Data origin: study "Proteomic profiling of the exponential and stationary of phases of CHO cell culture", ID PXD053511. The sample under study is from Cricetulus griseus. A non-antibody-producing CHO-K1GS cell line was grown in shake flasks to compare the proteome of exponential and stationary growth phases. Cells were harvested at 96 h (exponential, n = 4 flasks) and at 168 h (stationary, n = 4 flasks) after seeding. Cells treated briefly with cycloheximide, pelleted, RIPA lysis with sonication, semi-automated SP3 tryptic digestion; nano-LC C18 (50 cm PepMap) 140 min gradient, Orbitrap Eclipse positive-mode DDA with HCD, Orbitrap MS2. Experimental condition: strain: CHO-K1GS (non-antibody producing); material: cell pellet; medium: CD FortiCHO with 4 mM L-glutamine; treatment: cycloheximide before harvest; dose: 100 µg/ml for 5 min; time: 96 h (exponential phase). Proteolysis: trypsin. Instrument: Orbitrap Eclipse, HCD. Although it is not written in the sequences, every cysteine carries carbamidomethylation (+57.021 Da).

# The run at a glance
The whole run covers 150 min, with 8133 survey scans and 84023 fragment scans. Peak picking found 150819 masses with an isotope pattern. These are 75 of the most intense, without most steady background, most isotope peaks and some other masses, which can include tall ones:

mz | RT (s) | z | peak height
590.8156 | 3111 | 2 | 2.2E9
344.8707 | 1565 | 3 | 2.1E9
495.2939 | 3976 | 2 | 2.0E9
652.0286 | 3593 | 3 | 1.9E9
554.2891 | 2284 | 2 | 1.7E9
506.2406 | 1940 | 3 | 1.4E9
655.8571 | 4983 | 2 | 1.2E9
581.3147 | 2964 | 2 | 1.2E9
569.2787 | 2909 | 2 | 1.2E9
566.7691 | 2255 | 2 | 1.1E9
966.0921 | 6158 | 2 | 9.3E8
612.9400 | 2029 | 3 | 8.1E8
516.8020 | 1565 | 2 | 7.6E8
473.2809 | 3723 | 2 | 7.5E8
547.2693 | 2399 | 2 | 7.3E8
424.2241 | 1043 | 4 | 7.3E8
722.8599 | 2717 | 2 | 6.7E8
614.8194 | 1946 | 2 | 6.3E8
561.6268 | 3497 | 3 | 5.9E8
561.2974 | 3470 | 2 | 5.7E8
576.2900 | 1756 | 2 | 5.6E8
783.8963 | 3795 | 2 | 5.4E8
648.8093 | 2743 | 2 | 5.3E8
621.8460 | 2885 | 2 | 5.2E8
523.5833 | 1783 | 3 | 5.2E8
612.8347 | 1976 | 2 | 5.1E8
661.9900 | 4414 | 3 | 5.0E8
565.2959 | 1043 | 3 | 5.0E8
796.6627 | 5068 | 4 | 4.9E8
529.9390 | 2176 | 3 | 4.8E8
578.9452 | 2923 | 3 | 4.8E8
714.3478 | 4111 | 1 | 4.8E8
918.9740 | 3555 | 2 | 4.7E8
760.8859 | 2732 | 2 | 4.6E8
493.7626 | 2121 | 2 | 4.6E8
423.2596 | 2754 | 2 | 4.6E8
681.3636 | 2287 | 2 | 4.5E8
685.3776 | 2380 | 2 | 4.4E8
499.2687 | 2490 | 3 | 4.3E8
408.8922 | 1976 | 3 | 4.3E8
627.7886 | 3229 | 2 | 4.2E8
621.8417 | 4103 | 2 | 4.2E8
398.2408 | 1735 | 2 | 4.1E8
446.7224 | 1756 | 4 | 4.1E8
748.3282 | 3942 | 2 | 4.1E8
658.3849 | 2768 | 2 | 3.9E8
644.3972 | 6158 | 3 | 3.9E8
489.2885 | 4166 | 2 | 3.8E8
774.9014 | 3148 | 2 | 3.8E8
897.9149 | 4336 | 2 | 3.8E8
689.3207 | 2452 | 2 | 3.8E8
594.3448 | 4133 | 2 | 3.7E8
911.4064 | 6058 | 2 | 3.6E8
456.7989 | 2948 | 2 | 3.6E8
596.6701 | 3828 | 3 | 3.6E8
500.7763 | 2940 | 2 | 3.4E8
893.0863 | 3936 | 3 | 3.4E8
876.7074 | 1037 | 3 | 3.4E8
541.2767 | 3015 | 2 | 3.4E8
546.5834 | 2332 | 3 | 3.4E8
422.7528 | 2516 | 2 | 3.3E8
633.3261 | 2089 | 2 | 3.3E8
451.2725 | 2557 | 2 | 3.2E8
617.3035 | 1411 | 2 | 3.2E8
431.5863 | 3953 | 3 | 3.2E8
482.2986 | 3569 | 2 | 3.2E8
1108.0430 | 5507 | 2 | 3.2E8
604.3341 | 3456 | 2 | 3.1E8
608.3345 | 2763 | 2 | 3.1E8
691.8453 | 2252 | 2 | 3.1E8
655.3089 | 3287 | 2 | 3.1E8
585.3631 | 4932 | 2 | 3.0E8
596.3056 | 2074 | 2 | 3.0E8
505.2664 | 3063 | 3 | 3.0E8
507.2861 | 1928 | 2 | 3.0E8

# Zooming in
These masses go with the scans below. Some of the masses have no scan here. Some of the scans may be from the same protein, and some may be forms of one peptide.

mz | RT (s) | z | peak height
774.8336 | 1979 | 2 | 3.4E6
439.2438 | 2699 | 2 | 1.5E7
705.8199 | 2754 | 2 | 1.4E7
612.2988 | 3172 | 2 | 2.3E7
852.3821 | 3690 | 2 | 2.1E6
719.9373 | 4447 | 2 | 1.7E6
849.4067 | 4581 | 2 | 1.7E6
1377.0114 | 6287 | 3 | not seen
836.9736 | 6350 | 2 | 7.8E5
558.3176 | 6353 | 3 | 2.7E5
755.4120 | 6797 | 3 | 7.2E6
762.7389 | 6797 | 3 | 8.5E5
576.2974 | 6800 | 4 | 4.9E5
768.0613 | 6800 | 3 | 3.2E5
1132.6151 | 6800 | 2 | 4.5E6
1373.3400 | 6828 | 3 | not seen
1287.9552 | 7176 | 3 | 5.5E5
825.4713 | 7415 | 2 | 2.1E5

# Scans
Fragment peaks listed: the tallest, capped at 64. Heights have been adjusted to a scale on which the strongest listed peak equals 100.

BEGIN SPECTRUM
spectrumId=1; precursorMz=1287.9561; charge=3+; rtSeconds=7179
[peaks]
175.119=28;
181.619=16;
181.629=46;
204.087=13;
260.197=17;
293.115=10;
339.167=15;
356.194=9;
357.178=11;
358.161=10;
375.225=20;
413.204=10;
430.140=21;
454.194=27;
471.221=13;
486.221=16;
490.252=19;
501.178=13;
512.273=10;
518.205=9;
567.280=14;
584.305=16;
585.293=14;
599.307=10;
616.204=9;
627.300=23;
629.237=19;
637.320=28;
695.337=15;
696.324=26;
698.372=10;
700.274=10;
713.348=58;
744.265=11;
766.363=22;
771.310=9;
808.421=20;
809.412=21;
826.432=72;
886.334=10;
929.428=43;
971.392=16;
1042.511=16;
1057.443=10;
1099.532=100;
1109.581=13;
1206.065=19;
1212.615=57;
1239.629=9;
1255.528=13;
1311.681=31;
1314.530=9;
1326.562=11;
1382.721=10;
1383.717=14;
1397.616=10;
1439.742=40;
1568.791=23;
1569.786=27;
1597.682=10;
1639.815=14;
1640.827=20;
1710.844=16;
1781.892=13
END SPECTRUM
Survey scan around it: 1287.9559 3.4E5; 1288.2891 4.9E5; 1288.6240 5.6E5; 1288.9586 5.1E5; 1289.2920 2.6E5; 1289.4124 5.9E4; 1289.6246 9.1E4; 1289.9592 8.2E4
Annotation: 260.20 -> y2 +LK, 375.23 -> y3 +D, 490.25 -> y4 +D, 637.32 -> y5 +F, 766.36 -> y6 +E, 929.43 -> y7 +Y, 1042.51 -> y8 +L, 1099.53 -> y9 +G, 1212.62 -> y10 +L, 1311.68 -> y11 +V, 1382.72 -> y12 +A, 1439.74 -> y13 +G, 1568.79 -> y14 +E, 1639.82 -> y15 +A, 1781.89 -> y17 +AA, 356.19 -> b3 +QVQ, 471.22 -> b4 +D, 584.31 -> b5 +L, 713.35 -> b6 +E, 826.43 -> b7 +L, 1109.58 -> b10 +PSV, 339.17 -> b3-NH3, 454.19 -> b4-NH3, 567.28 -> b5-NH3, 695.34 -> b6-H2O, 696.32 -> b6-NH3, 808.42 -> b7-H2O, 809.41 -> b7-NH3, 293.12 -> internal YE, 357.18 -> internal QDL, 358.16 -> internal DLE, 413.20 -> internal PSVE, 430.14 -> internal DPCG, 486.22 -> internal QDLE, 501.18 -> internal PCGDA, 512.27 -> internal PSVEV, 627.30 -> internal PSVEVD, 629.24 -> internal PCGDAQ, 1383.72 -> y12 M+1, 1569.79 -> y14 M+1, 1640.83 -> y15 M+1
Potential peptides:
1. QVQDLELPSVEVDPCGDAQAAAEGAVLGLYEFDDLK, confident
Protein: Cytosol aminopeptidase (Lap3, A0A098KXE1)

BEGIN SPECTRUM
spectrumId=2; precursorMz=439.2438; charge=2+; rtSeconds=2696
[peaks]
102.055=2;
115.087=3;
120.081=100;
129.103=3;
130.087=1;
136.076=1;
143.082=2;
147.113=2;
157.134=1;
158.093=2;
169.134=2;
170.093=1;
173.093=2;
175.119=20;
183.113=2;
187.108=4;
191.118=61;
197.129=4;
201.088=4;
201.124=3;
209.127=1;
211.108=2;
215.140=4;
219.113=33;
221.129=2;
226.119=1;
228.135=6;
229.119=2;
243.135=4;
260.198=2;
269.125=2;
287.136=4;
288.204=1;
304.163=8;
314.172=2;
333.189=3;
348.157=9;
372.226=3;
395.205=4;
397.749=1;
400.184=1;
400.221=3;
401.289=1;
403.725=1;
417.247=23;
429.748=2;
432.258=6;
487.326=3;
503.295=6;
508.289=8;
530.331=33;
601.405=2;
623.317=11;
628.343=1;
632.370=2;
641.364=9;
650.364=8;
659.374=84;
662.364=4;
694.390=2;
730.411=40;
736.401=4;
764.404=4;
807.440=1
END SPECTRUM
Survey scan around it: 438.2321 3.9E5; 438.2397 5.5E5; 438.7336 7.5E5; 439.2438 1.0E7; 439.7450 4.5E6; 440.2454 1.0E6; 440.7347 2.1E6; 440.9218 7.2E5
Annotation: 175.12 -> y1 +R, 304.16 -> y2 +E, 417.25 -> y3 +I, 530.33 -> y4 +I, 659.37 -> y5 +E, 730.41 -> y6 +A, 219.11 -> b2 +FA, 348.16 -> b3 +E, 158.09 -> y1-NH3, 287.14 -> y2-NH3, 400.22 -> y3-NH3, 641.36 -> y5-H2O, 191.12 -> a2, 173.09 -> internal AE-CO, 201.09 -> internal AE, 215.14 -> internal EI-CO, 243.14 -> internal EI, 314.17 -> internal AEI, 102.06 -> imm. E, 120.08 -> imm. F
Potential peptides:
1. FAEIIER, confident
Protein: Cytosol aminopeptidase (Lap3, A0A098KXE1)
Further peaks fit a co-eluting peptide: AAIDIGYR (2+, m/z 439.74): 143.08 -> b2, 395.21 -> y3, 508.29 -> y4, 623.32 -> y5, 736.40 -> y6, 807.44 -> y7

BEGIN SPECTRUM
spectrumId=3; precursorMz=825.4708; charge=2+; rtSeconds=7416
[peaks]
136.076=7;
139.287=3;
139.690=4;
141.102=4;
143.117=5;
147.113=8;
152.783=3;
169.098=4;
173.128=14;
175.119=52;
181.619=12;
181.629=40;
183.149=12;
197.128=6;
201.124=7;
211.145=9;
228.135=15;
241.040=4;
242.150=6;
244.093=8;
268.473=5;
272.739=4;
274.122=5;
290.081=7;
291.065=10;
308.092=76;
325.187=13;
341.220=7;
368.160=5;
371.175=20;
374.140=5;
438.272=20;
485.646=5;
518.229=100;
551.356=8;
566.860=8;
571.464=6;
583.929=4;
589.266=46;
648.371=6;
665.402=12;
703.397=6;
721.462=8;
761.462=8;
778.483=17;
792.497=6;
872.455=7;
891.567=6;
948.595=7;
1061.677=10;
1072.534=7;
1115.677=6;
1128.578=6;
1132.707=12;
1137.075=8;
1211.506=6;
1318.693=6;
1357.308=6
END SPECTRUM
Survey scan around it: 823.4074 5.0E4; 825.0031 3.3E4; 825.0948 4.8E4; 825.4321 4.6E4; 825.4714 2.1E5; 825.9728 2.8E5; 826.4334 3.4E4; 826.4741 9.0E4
Annotation: 308.09 -> y2 +CE, 518.23 -> y4 +PL, 589.27 -> y5 +A, 872.46 -> y8 +IGL, 228.14 -> b2 +LN, 341.22 -> b3 +L, 438.27 -> b4 +P, 551.36 -> b5 +I, 665.40 -> b6 +N, 778.48 -> b7 +I, 891.57 -> b8 +I, 948.60 -> b9 +G, 1061.68 -> b10 +L, 1132.71 -> b11 +A, 290.08 -> y2-H2O, 648.37 -> b6-NH3, 761.46 -> b7-NH3, 1115.68 -> b11-NH3, 141.10 -> internal AP-CO, 169.10 -> internal AP, 183.15 -> internal LP-CO, 211.15 -> internal LP, 242.15 -> internal GLA, 274.12 -> internal LC, 325.19 -> internal NLP, 371.18 -> internal PLC
Potential peptides:
1. LNLPINIIGLAPLCE, confident
Protein: Cytosol aminopeptidase (Lap3, A0A098KXE1)

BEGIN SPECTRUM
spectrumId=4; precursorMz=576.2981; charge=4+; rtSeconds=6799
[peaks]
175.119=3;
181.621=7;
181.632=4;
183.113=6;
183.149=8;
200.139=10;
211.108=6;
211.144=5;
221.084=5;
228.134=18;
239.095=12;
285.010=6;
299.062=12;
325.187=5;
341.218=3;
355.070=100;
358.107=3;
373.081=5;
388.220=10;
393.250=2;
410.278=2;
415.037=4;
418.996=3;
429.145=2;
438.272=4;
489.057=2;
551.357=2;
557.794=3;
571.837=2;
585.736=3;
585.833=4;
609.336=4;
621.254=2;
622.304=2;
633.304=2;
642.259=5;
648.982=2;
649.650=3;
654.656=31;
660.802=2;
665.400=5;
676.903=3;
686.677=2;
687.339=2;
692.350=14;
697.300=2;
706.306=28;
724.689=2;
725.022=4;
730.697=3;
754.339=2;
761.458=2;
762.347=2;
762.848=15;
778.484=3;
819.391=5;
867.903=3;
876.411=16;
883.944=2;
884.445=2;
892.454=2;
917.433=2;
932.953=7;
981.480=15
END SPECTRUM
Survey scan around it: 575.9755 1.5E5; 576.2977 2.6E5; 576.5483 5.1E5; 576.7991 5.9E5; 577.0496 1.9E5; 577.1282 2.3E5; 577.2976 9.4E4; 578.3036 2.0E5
Relative to scan 3, the neutral mass is about 652.24 Da heavier. Shared peaks include that scan's b2, b3, b4, b5, b6 and b7.
Annotation: 388.22 -> y4, 633.30 -> y6 +NM, 585.74 -> y10^2, 621.25 -> y11^2 +A, 706.31 -> y13^2 +GL, 762.85 -> y14^2 +I, 819.39 -> y15^2 +I, 876.41 -> y16^2 +N, 932.95 -> y17^2 +I, 981.48 -> y18^2 +P, 228.13 -> b2 +LN, 341.22 -> b3 +L, 438.27 -> b4 +P, 551.36 -> b5 +I, 665.40 -> b6 +N, 778.48 -> b7 +I, 697.30 -> y13-H2O^2, 754.34 -> y14-NH3^2, 867.90 -> y16-NH3^2, 211.11 -> b2-NH3, 761.46 -> b7-NH3, 200.14 -> a2, 410.28 -> a4, 325.19 -> internal NLP
Potential peptides:
1. LNLPINIIGLAPLCENMPSGK with a calcium ion in place of two protons (+37.947 Da) (unlocalised), probable
Protein: Cytosol aminopeptidase (Lap3, A0A098KXE1)

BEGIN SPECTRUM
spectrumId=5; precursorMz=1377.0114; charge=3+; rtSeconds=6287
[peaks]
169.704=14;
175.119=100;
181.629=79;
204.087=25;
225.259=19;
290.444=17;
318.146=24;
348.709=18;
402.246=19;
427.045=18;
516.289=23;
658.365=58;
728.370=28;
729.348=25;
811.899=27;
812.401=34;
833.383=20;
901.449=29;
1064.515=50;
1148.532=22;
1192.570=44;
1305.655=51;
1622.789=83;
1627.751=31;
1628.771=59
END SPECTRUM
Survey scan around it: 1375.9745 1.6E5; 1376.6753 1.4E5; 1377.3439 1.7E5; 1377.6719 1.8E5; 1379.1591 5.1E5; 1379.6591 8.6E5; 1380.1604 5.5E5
Annotation: no ion series assigned
Potential peptides: no peptide assigned

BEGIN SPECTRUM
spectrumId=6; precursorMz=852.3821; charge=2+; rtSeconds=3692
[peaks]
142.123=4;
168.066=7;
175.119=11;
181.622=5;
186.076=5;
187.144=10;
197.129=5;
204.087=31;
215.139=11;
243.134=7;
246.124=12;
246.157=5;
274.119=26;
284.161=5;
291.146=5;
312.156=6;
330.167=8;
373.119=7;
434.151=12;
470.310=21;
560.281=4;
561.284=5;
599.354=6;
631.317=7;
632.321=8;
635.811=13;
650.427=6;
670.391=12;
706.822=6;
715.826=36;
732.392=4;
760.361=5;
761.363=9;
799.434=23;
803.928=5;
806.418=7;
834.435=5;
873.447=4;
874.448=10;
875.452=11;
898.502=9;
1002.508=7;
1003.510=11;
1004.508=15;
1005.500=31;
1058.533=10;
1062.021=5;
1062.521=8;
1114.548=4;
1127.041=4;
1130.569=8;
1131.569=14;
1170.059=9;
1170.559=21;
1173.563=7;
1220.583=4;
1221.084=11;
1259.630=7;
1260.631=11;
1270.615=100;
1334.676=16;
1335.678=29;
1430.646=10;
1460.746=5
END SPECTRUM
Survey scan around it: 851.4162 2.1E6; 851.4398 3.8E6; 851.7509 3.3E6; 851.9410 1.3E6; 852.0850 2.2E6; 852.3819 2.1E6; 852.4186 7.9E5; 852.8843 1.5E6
Annotation: 175.12 -> y1 +R, 470.31 -> y4 +PVV, 599.35 -> y5 +E, 670.39 -> y6 +A, 799.43 -> y7 +E, 898.50 -> y8 +V, 1058.53 -> y9 +C, 1173.56 -> y10 +D, 1270.62 -> y11 +P, 635.81 -> y11^2, 1430.65 -> y12 +C, 715.83 -> y12^2, 274.12 -> b2 +SW, 434.15 -> b3 +C, 706.82 -> y12-H2O^2, 246.12 -> a2, 197.13 -> internal PV, 373.12 -> internal CPD
Potential peptides:
1. SWCPDCVEAEPVVR, confident
Protein: Thioredoxin domain-containing protein 17 (I79_013736, G3HSA7)

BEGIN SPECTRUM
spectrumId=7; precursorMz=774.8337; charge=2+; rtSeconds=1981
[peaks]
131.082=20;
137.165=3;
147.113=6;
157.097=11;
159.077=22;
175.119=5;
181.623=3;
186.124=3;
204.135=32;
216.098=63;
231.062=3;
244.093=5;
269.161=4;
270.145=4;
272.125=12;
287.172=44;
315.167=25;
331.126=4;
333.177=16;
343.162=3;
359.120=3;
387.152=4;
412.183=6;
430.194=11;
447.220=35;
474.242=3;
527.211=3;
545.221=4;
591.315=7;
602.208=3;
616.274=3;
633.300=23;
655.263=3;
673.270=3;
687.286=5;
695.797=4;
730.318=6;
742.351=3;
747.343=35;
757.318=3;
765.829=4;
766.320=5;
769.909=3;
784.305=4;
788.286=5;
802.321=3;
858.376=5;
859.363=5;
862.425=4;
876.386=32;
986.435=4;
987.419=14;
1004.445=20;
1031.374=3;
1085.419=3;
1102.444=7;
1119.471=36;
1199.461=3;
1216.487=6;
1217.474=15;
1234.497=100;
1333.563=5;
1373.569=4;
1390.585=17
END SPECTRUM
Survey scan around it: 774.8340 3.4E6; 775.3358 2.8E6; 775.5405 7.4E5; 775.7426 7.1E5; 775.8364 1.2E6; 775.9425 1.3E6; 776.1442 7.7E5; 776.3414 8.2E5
Annotation: 147.11 -> y1 +K, 204.14 -> y2 +G, 333.18 -> y3 +E, 447.22 -> y4 +N, 633.30 -> y5 +W, 747.34 -> y6 +N, 876.39 -> y7 +E, 1004.45 -> y8 +Q, 1119.47 -> y9 +D, 1234.50 -> y10 +D, 1333.56 -> y11 +V, 1390.59 -> y12 +G, 695.80 -> y12^2, 159.08 -> b2 +SA, 216.10 -> b3 +G, 315.17 -> b4 +V, 430.19 -> b5 +D, 545.22 -> b6 +D, 802.32 -> b8 +QE, 1102.44 -> b10 +NW, 1216.49 -> b11 +N, 186.12 -> y2-H2O, 616.27 -> y5-NH3, 730.32 -> y6-NH3, 858.38 -> y7-H2O, 859.36 -> y7-NH3, 986.44 -> y8-H2O, 987.42 -> y8-NH3, 1217.47 -> y10-NH3, 1373.57 -> y12-NH3, 687.29 -> y12-NH3^2, 412.18 -> b5-H2O, 527.21 -> b6-H2O, 655.26 -> b7-H2O, 784.31 -> b8-H2O, 1085.42 -> b10-NH3, 1199.46 -> b11-NH3, 131.08 -> a2, 287.17 -> a4, 765.83 -> precursor-H2O^2, 766.32 -> precursor-NH3^2, 157.10 -> internal GV, 231.06 -> internal DD, 244.09 -> internal DQ, 272.13 -> internal GVD, 343.16 -> internal AGVD, 359.12 -> internal DDQ, 387.15 -> internal GVDD
Potential peptides:
1. SAGVDDQENWNEGK, confident
Protein: Cytosol aminopeptidase (Lap3, A0A098KXE1)

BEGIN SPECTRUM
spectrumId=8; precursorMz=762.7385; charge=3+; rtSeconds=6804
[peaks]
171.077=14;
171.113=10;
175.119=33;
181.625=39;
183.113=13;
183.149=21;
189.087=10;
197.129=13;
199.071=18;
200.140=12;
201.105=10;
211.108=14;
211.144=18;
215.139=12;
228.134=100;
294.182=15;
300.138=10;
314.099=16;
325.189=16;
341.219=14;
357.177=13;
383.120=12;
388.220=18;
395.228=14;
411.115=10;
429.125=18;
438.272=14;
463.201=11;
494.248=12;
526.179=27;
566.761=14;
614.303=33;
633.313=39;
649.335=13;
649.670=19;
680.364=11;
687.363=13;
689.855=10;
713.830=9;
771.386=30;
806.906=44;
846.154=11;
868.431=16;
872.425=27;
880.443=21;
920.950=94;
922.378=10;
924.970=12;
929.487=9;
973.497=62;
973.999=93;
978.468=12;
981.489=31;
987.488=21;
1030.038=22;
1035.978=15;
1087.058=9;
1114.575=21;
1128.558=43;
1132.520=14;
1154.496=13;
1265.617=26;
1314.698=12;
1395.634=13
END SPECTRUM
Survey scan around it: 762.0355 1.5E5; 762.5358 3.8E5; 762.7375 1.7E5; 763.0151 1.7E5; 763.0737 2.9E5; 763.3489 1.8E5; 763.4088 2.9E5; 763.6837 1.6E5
Annotation: no ion series assigned
Potential peptides: unknown

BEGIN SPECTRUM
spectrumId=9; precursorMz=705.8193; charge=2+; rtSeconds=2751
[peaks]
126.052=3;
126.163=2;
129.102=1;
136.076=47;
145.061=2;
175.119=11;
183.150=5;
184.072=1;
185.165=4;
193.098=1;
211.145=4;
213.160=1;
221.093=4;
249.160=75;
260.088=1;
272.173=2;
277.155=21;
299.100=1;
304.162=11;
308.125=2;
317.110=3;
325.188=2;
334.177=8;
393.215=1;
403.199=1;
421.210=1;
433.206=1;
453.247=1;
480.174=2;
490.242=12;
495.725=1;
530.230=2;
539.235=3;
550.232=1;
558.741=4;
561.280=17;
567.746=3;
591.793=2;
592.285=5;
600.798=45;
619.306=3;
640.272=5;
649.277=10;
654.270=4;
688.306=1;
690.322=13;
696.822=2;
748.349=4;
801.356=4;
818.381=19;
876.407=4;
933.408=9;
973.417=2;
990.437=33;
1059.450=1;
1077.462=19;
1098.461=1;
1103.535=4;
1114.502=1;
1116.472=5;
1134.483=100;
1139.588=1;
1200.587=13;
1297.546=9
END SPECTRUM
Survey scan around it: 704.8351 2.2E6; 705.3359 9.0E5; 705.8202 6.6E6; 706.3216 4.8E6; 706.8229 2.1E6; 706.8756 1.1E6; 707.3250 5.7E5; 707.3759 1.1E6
Annotation: 175.12 -> y1 +R, 304.16 -> y2 +E, 490.24 -> y3 +W, 561.28 -> y4 +A, 690.32 -> y5 +E, 818.38 -> y6 +Q, 933.41 -> y7 +D, 990.44 -> y8 +G, 1077.46 -> y9 +S, 539.24 -> y9^2, 1134.48 -> y10 +G, 567.75 -> y10^2, 1297.55 -> y11 +Y, 649.28 -> y11^2, 277.16 -> b2 +LY, 334.18 -> b3 +G, 421.21 -> b4 +S, 801.36 -> y6-NH3, 1059.45 -> y9-H2O, 530.23 -> y9-H2O^2, 1116.47 -> y10-H2O, 558.74 -> y10-H2O^2, 640.27 -> y11-H2O^2, 403.20 -> b4-H2O, 249.16 -> a2, 393.22 -> a4, 145.06 -> internal GS, 193.10 -> internal YG-CO, 221.09 -> internal YG, 260.09 -> internal SGD, 308.13 -> internal YGS, 317.11 -> internal GSGD, 136.08 -> imm. Y
Potential peptides:
1. LYGSGDQEAWER, confident
Protein: Cytosol aminopeptidase (Lap3, A0A098KXE1)

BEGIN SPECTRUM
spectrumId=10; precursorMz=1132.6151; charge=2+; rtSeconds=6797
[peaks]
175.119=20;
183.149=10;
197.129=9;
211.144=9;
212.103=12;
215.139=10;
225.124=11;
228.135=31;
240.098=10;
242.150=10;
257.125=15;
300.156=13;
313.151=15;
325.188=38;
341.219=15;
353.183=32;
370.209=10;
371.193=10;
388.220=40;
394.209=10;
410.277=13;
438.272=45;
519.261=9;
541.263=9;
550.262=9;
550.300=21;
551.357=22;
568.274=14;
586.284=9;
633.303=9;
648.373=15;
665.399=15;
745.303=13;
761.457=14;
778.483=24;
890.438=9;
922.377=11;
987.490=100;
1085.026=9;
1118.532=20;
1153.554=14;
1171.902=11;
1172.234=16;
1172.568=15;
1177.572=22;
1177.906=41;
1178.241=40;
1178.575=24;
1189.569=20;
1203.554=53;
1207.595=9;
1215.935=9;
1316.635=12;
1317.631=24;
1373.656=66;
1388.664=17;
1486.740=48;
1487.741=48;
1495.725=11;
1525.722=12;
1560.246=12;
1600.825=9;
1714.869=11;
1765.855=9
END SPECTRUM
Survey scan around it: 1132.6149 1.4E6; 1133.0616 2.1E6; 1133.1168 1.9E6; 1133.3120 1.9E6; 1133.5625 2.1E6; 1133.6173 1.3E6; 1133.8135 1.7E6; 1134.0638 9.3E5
Relative to scan 4, the neutral mass is about 37.95 Da lighter. Recurring here: scan 4's b2, b3, b4, b5, b6, b7, y4 and y6.
Annotation: 388.22 -> y4, 519.26 -> y5 +M, 633.30 -> y6 +N, 922.38 -> y8 +CE, 1203.55 -> y11 +APL, 1316.64 -> y12 +L, 1373.66 -> y13 +G, 1486.74 -> y14 +I, 228.14 -> b2 +LN, 341.22 -> b3 +L, 438.27 -> b4 +P, 551.36 -> b5 +I, 665.40 -> b6 +N, 778.48 -> b7 +I, 370.21 -> y4-H2O, 371.19 -> y4-NH3, 648.37 -> b6-NH3, 761.46 -> b7-NH3, 410.28 -> a4, 242.15 -> internal GLA, 325.19 -> internal NLP, 745.30 -> internal PLCENM, 1487.74 -> y14 M+1
Potential peptides:
1. LNLPINIIGLAPLCENMPSGK, confident
Protein: Cytosol aminopeptidase (Lap3, A0A098KXE1)
Further peaks fit a co-eluting peptide: ELQQSLGELPNTVESLQEQVHSLLSQDHAQAMPPQDFLDR (4+, m/z 1132.81): 175.12 -> y1, 550.30 -> y4, 586.28 -> b5, 890.44 -> y7, 987.49 -> y8, 1118.53 -> y9, 1189.57 -> y10, 1317.63 -> y11, 1388.66 -> y12, 1525.72 -> y13

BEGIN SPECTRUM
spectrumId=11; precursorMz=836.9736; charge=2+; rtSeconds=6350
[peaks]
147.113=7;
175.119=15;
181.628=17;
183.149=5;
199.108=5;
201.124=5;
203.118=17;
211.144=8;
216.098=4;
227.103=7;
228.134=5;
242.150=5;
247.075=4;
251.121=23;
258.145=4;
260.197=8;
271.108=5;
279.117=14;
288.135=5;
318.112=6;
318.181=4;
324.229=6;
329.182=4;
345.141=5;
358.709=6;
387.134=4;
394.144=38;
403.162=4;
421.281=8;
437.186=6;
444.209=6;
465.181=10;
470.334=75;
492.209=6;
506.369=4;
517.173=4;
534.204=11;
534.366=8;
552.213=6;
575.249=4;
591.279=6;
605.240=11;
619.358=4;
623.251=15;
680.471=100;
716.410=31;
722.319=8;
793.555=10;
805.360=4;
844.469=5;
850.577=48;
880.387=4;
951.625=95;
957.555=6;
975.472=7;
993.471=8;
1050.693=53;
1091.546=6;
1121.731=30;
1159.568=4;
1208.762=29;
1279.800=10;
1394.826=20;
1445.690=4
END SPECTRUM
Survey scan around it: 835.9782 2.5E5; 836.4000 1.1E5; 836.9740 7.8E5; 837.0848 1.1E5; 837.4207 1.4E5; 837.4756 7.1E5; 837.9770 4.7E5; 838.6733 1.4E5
Annotation: 147.11 -> y1 +K, 260.20 -> y2 +I, 470.33 -> y4 +PL, 680.47 -> y6 +PL, 793.56 -> y7 +I, 850.58 -> y8 +G, 951.63 -> y9 +T, 1050.69 -> y10 +V, 1121.73 -> y11 +A, 1208.76 -> y12 +S, 1279.80 -> y13 +A, 1394.83 -> y14 +D, 279.12 -> b2 +FM, 394.14 -> b3 +D, 465.18 -> b4 +A, 552.21 -> b5 +S, 623.25 -> b6 +A, 722.32 -> b7 +V, 880.39 -> b9 +TG, 993.47 -> b10 +I, 534.20 -> b5-H2O, 605.24 -> b6-H2O, 805.36 -> b8-H2O, 251.12 -> a2, 437.19 -> a4, 183.15 -> internal IP-CO, 201.12 -> internal VT, 211.14 -> internal IP, 247.08 -> internal MD, 258.15 -> internal SAV, 318.11 -> internal MDA, 324.23 -> internal IPL, 329.18 -> internal ASAV, 345.14 -> internal DASA, 421.28 -> internal IPLP, 534.37 -> internal PLPLI
Potential peptides:
1. FMDASAVTGIPLPLIK, confident
Protein: Cyclin-dependent kinase 2 (CDK2, O55076)

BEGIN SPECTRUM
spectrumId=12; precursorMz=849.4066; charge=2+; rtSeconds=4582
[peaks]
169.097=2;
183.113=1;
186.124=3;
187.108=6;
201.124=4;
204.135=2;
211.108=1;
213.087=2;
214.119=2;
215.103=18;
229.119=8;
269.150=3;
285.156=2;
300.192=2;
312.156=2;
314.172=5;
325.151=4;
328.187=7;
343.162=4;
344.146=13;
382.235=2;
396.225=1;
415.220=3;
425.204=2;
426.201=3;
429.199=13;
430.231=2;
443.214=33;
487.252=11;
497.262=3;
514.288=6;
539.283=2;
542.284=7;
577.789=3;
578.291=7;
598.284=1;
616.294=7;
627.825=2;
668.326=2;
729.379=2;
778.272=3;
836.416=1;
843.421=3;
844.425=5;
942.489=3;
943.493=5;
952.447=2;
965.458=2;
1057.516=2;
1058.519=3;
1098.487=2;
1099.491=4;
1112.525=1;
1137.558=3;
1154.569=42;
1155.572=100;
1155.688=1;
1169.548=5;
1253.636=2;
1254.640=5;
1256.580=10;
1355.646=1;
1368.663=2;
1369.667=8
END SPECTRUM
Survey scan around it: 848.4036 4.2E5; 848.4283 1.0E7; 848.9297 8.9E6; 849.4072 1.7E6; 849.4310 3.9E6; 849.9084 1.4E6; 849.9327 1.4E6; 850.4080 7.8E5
Annotation: 836.42 -> y7, 965.46 -> y8 +E, 1112.53 -> y9 +F, 1169.55 -> y10 +G, 1256.58 -> y11 +S, 1355.65 -> y12 +V, 229.12 -> b2 +EV, 343.16 -> b3 +N, 300.19 -> y3-NH3, 211.11 -> b2-H2O, 325.15 -> b3-H2O, 425.20 -> b4-NH3, 201.12 -> a2
Potential peptides:
1. EVNVSGFEEFDQAVK, probable
Protein: Thioredoxin domain-containing protein 17 (I79_013736, G3HSA7)

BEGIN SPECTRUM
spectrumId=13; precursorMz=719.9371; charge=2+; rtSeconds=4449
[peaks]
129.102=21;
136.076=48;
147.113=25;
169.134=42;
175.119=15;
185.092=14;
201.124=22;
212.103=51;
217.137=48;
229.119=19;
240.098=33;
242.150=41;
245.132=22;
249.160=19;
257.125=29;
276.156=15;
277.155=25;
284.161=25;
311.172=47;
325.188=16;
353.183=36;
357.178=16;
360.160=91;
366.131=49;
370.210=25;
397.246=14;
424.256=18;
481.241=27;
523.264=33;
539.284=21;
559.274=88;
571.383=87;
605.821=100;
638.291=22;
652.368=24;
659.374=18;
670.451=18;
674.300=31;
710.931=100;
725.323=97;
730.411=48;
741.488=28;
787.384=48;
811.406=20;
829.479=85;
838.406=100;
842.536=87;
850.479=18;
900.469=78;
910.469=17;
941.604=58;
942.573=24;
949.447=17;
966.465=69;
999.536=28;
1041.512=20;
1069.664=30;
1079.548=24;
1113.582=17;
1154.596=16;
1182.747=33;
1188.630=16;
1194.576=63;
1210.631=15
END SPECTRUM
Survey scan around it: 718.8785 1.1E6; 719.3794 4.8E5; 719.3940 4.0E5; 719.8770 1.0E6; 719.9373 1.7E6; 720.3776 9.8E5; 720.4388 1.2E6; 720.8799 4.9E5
Annotation: 147.11 -> y1 +K, 571.38 -> y5, 670.45 -> y6 +V, 741.49 -> y7 +A, 842.54 -> y8 +T, 941.60 -> y9 +V, 1069.66 -> y10 +Q, 1182.75 -> y11 +L, 257.13 -> b2 +QQ, 370.21 -> b3 +L, 129.10 -> y1-H2O, 240.10 -> b2-NH3, 353.18 -> b3-NH3, 481.24 -> b4-NH3, 850.48 -> b8-H2O, 710.93 -> precursor-H2O^2
Potential peptides:
1. QQLQVTAVPTLLK, confident
Protein: Thioredoxin domain-containing protein 17 (I79_013736, G3HSA7)
Further peaks fit a co-eluting peptide: LMDLQLSDSNFR (2+, m/z 719.85): 175.12 -> y1, 245.13 -> b2, 360.16 -> b3, 523.26 -> y4, 638.29 -> y5, 725.32 -> y6, 838.41 -> y7, 966.47 -> y8, 1079.55 -> y9, 1194.58 -> y10

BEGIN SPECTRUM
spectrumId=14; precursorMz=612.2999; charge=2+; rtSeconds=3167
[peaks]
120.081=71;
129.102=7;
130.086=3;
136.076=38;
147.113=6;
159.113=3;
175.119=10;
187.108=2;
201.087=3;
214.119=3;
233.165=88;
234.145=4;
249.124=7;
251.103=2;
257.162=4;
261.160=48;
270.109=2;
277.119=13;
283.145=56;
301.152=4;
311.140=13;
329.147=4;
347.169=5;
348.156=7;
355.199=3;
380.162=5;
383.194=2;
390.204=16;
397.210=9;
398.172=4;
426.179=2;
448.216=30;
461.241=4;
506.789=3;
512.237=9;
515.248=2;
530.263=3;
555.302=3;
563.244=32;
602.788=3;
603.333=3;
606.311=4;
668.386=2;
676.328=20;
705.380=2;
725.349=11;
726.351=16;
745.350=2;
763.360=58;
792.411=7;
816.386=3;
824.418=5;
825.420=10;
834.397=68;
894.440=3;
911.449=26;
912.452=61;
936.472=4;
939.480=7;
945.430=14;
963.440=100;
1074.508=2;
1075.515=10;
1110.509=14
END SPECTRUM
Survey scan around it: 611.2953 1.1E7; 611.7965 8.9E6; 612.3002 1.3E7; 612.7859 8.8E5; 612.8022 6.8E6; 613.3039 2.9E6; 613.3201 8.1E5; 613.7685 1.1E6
Annotation: 175.12 -> y1 +R, 347.17 -> y3 +GD, 448.22 -> y4 +T, 563.24 -> y5 +D, 676.33 -> y6 +I, 763.36 -> y7 +S, 834.40 -> y8 +A, 963.44 -> y9 +E, 1110.51 -> y10 +F, 261.16 -> b2 +LF, 390.20 -> b3 +E, 461.24 -> b4 +A, 745.35 -> y7-H2O, 816.39 -> y8-H2O, 945.43 -> y9-H2O, 530.26 -> b5-H2O, 233.17 -> a2, 201.09 -> internal EA, 249.12 -> internal FE-CO, 277.12 -> internal FE, 348.16 -> internal FEA, 120.08 -> imm. F
Potential peptides:
1. LFEASIDTGDR, confident
Protein: Cytosol aminopeptidase (Lap3, A0A098KXE1)
Further peaks fit a co-eluting peptide: FYSVNVDYSK (2+, m/z 611.29): 147.11 -> y1, 234.15 -> y2, 311.14 -> b2, 397.21 -> y3, 398.17 -> b3, 512.24 -> y4, 725.35 -> y6, 824.42 -> y7, 911.45 -> y8, 1074.51 -> y9

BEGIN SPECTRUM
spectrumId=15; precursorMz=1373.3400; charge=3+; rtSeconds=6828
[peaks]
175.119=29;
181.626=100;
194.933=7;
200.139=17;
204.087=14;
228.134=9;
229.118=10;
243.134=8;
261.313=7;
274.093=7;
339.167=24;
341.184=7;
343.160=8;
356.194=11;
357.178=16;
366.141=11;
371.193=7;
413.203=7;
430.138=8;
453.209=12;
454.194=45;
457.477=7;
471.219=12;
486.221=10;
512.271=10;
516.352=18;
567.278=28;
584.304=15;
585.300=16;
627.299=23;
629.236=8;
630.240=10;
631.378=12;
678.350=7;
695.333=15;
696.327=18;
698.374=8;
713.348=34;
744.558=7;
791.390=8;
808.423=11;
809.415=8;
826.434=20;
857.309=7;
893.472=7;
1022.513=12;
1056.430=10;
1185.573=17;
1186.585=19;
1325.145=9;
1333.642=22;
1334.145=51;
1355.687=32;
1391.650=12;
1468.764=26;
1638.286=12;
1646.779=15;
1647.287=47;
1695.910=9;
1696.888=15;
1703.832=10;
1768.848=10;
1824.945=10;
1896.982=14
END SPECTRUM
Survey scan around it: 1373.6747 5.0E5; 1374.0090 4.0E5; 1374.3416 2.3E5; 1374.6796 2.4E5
Against scan 1, this peptide measures about 256.15 Da heavier. Shared peaks include scan 1's b3, b4, b5, b6 and b7. Moved by the same mass: that scan's y2 to 516.35 (y4 here), y3 to 631.38 (y5 here), y5 to 893.47 (y7 here), y6 to 1022.51 (y8 here), y7 to 1185.57 (y9 here).
Annotation: 516.35 -> y4, 631.38 -> y5 +D, 893.47 -> y7 +FD, 1022.51 -> y8 +E, 1185.57 -> y9 +Y, 1355.69 -> y11 +GL, 678.35 -> y11^2, 1468.76 -> y12 +L, 1695.91 -> y15 +GAV, 1824.95 -> y16 +E, 1333.64 -> y25^2, 1646.78 -> y31^2, 228.13 -> b2 +QV, 356.19 -> b3 +Q, 471.22 -> b4 +D, 584.30 -> b5 +L, 713.35 -> b6 +E, 826.43 -> b7 +L, 1325.15 -> y25-NH3^2, 1638.29 -> y31-NH3^2, 339.17 -> b3-NH3, 453.21 -> b4-H2O, 454.19 -> b4-NH3, 567.28 -> b5-NH3, 695.33 -> b6-H2O, 696.33 -> b6-NH3, 808.42 -> b7-H2O, 809.42 -> b7-NH3, 200.14 -> a2, 229.12 -> internal DL, 243.13 -> internal LE, 343.16 -> internal VQD, 357.18 -> internal QDL, 413.20 -> internal PSVE, 430.14 -> internal DPCG, 486.22 -> internal QDLE, 512.27 -> internal PSVEV, 627.30 -> internal PSVEVD, 629.24 -> internal PCGDAQ, 1186.59 -> y9 M+1, 1334.15 -> y25^2 M+1, 1647.29 -> y31^2 M+1
Potential peptides:
1. QVQDLELPSVEVDPCGDAQAAAEGAVLGLYEFDDLKQK, probable
Protein: Cytosol aminopeptidase (Lap3, A0A098KXE1)

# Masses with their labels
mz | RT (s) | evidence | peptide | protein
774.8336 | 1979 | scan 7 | SAGVDDQENWNEGK | Lap3
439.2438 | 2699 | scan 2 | FAEIIER | Lap3
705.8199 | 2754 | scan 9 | LYGSGDQEAWER | Lap3
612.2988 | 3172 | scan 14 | LFEASIDTGDR | Lap3
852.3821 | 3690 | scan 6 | SWCPDCVEAEPVVR | Thioredoxin domain-containing protein 17 (G3HSA7)
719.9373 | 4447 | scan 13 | QQLQVTAVPTLLK | Thioredoxin domain-containing protein 17 (G3HSA7)
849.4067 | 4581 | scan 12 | EVNVSGFEEFDQAVK | Thioredoxin domain-containing protein 17 (G3HSA7)
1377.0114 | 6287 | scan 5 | no label | -
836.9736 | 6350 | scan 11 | FMDASAVTGIPLPLIK | CDK2
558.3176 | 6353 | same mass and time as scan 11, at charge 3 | FMDASAVTGIPLPLIK | CDK2
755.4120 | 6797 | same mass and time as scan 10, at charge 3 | LNLPINIIGLAPLCENMPSGK | Lap3
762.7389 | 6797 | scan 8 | no label | -
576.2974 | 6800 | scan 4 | LNLPINIIGLAPLCENMPSGK with a calcium ion in place of two protons (+37.947 Da); the site is not settled | Lap3
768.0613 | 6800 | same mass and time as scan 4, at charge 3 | LNLPINIIGLAPLCENMPSGK, carrying a calcium ion in place of two protons (+37.947 Da) at an undetermined site | Lap3
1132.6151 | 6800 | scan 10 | LNLPINIIGLAPLCENMPSGK | Lap3
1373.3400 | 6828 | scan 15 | QVQDLELPSVEVDPCGDAQAAAEGAVLGLYEFDDLKQK | Lap3
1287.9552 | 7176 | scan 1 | QVQDLELPSVEVDPCGDAQAAAEGAVLGLYEFDDLK | Lap3
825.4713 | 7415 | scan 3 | LNLPINIIGLAPLCE | Lap3

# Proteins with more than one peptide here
- Scans 1, 2, 3, 4, 7, 9, 10, 14 and 15: 8 peptides of Cytosol aminopeptidase (Lap3, A0A098KXE1). These scans cover residues 105-118, 131-168, 177-188, 215-221, 322-342 and 418-428 of its 519 residues.
- Scans 6, 12 and 13: 3 peptides of Thioredoxin domain-containing protein 17 (I79_013736, G3HSA7). These scans cover residues 59-73, 94-107 and 139-151 of its 176 residues.